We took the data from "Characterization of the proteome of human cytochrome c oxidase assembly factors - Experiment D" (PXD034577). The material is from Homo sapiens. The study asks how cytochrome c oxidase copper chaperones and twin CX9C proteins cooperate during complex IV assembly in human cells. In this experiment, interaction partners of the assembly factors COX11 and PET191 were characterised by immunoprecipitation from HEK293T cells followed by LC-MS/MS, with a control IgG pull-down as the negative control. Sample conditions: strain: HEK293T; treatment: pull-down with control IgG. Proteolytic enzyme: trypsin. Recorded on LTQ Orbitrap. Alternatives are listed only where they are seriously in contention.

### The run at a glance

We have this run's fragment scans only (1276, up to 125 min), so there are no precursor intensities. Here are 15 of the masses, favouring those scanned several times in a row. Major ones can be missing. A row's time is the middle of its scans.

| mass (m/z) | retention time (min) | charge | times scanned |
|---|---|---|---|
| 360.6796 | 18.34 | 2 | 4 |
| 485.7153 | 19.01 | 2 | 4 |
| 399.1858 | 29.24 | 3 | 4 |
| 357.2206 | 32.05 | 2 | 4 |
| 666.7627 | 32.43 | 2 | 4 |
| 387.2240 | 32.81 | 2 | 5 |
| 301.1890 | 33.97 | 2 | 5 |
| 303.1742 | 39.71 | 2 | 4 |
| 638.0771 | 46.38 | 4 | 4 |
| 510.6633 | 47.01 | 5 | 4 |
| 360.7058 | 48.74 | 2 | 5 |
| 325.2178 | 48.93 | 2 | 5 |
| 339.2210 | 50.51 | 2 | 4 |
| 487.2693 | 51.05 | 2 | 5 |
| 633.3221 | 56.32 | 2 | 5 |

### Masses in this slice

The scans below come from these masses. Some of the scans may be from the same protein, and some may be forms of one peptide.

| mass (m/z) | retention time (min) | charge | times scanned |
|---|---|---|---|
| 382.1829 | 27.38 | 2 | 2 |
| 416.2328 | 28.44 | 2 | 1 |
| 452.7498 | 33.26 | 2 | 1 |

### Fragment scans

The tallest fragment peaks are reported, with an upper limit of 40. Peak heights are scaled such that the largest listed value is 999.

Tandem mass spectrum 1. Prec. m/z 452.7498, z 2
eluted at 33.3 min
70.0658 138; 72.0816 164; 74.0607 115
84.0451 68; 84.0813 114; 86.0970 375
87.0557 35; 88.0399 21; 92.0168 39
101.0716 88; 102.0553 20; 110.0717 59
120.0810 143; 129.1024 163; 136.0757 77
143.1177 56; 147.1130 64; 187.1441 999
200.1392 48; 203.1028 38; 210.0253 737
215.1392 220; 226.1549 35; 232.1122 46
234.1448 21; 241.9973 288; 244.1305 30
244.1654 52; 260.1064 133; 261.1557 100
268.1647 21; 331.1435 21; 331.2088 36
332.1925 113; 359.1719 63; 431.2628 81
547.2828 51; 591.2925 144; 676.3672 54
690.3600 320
Labelled peaks: 72.0816 immonium V, 74.0607 a1, 84.0813 immonium K-NH3, 86.0970 immonium L/I, 87.0557 immonium N, 129.1024 y1-H2O, 147.1130 y1, 187.1441 a2, 215.1392 b2, 232.1122 internal VC[+57.0215]-CO, 244.1305 y2-NH3, 260.1064 internal VC[+57.0215], 261.1557 y2, 331.1435 internal C[+57.0215]VA, 332.1925 y3, 431.2628 y4, 591.2925 y5, 690.3600 y6
Best candidate: TIVC[+57.0215]VANK, 0.99

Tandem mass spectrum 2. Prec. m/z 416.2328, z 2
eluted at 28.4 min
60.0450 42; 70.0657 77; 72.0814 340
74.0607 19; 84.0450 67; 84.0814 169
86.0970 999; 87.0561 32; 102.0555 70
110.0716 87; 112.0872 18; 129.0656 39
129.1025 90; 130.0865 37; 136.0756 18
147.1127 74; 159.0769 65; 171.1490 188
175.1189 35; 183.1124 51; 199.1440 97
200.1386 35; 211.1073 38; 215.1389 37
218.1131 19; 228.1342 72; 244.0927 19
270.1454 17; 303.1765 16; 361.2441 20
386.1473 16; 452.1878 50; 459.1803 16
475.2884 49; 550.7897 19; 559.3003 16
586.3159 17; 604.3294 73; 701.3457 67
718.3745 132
Labelled peaks: 74.0607 immonium T, 84.0450 immonium E-H2O, 84.0814 immonium K-NH3, 86.0970 immonium L/I, 87.0561 immonium N, 102.0555 immonium E, 129.1025 y1-H2O, 130.0865 y1-NH3, 147.1127 y1, 200.1386 a2, 211.1073 b2-NH3, 215.1389 internal TL, 228.1342 b2, 244.0927 internal NE, 361.2441 y3, 459.1803 internal NENT, 475.2884 y4, 586.3159 y5-H2O, 604.3294 y5, 701.3457 y6-NH3, 718.3745 y6
Best candidate: LNENTLK, 0.99

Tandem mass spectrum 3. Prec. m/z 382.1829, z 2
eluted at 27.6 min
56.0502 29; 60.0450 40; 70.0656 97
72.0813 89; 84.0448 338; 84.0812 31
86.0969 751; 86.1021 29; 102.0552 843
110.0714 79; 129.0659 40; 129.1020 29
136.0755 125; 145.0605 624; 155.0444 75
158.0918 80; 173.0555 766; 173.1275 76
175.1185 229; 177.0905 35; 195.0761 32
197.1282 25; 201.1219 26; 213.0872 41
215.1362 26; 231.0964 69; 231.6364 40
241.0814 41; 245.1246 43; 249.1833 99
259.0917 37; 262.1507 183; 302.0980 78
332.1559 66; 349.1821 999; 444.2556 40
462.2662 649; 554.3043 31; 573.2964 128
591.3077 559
Labelled peaks: 60.0450 immonium S, 84.0448 immonium E-H2O, 86.0969 immonium L/I, 102.0552 immonium E, 145.0605 a2, 155.0444 b2-H2O, 158.0918 y1-NH3, 173.0555 b2, 173.1275 internal LS-CO, 175.1185 y1, 201.1219 internal LS, 231.6364 y4^2, 245.1246 y2-NH3, 262.1507 y2, 302.0980 b3, 332.1559 y3-NH3, 349.1821 y3, 444.2556 y4-H2O, 462.2662 y4, 573.2964 y5-H2O, 591.3077 y5
Best candidate: GDELSSR, 0.95

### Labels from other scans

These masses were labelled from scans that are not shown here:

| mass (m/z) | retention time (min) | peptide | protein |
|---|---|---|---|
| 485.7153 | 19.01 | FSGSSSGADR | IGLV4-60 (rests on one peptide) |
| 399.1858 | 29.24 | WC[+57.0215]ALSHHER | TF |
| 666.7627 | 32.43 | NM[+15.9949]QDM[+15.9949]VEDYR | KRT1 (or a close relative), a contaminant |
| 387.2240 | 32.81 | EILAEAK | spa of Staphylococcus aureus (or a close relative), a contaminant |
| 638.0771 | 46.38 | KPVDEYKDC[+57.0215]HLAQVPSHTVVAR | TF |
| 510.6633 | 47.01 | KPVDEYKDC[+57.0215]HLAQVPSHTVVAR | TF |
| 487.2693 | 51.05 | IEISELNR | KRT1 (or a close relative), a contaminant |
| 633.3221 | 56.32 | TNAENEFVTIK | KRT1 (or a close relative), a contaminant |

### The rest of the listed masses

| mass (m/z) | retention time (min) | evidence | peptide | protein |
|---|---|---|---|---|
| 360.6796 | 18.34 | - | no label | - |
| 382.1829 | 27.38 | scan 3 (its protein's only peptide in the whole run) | GDELSSR | AFF1 (rests on one peptide) |
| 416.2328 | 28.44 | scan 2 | LNENTLK | TRIM4 |
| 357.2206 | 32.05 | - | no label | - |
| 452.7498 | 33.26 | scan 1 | TIVC[+57.0215]VANK | - |
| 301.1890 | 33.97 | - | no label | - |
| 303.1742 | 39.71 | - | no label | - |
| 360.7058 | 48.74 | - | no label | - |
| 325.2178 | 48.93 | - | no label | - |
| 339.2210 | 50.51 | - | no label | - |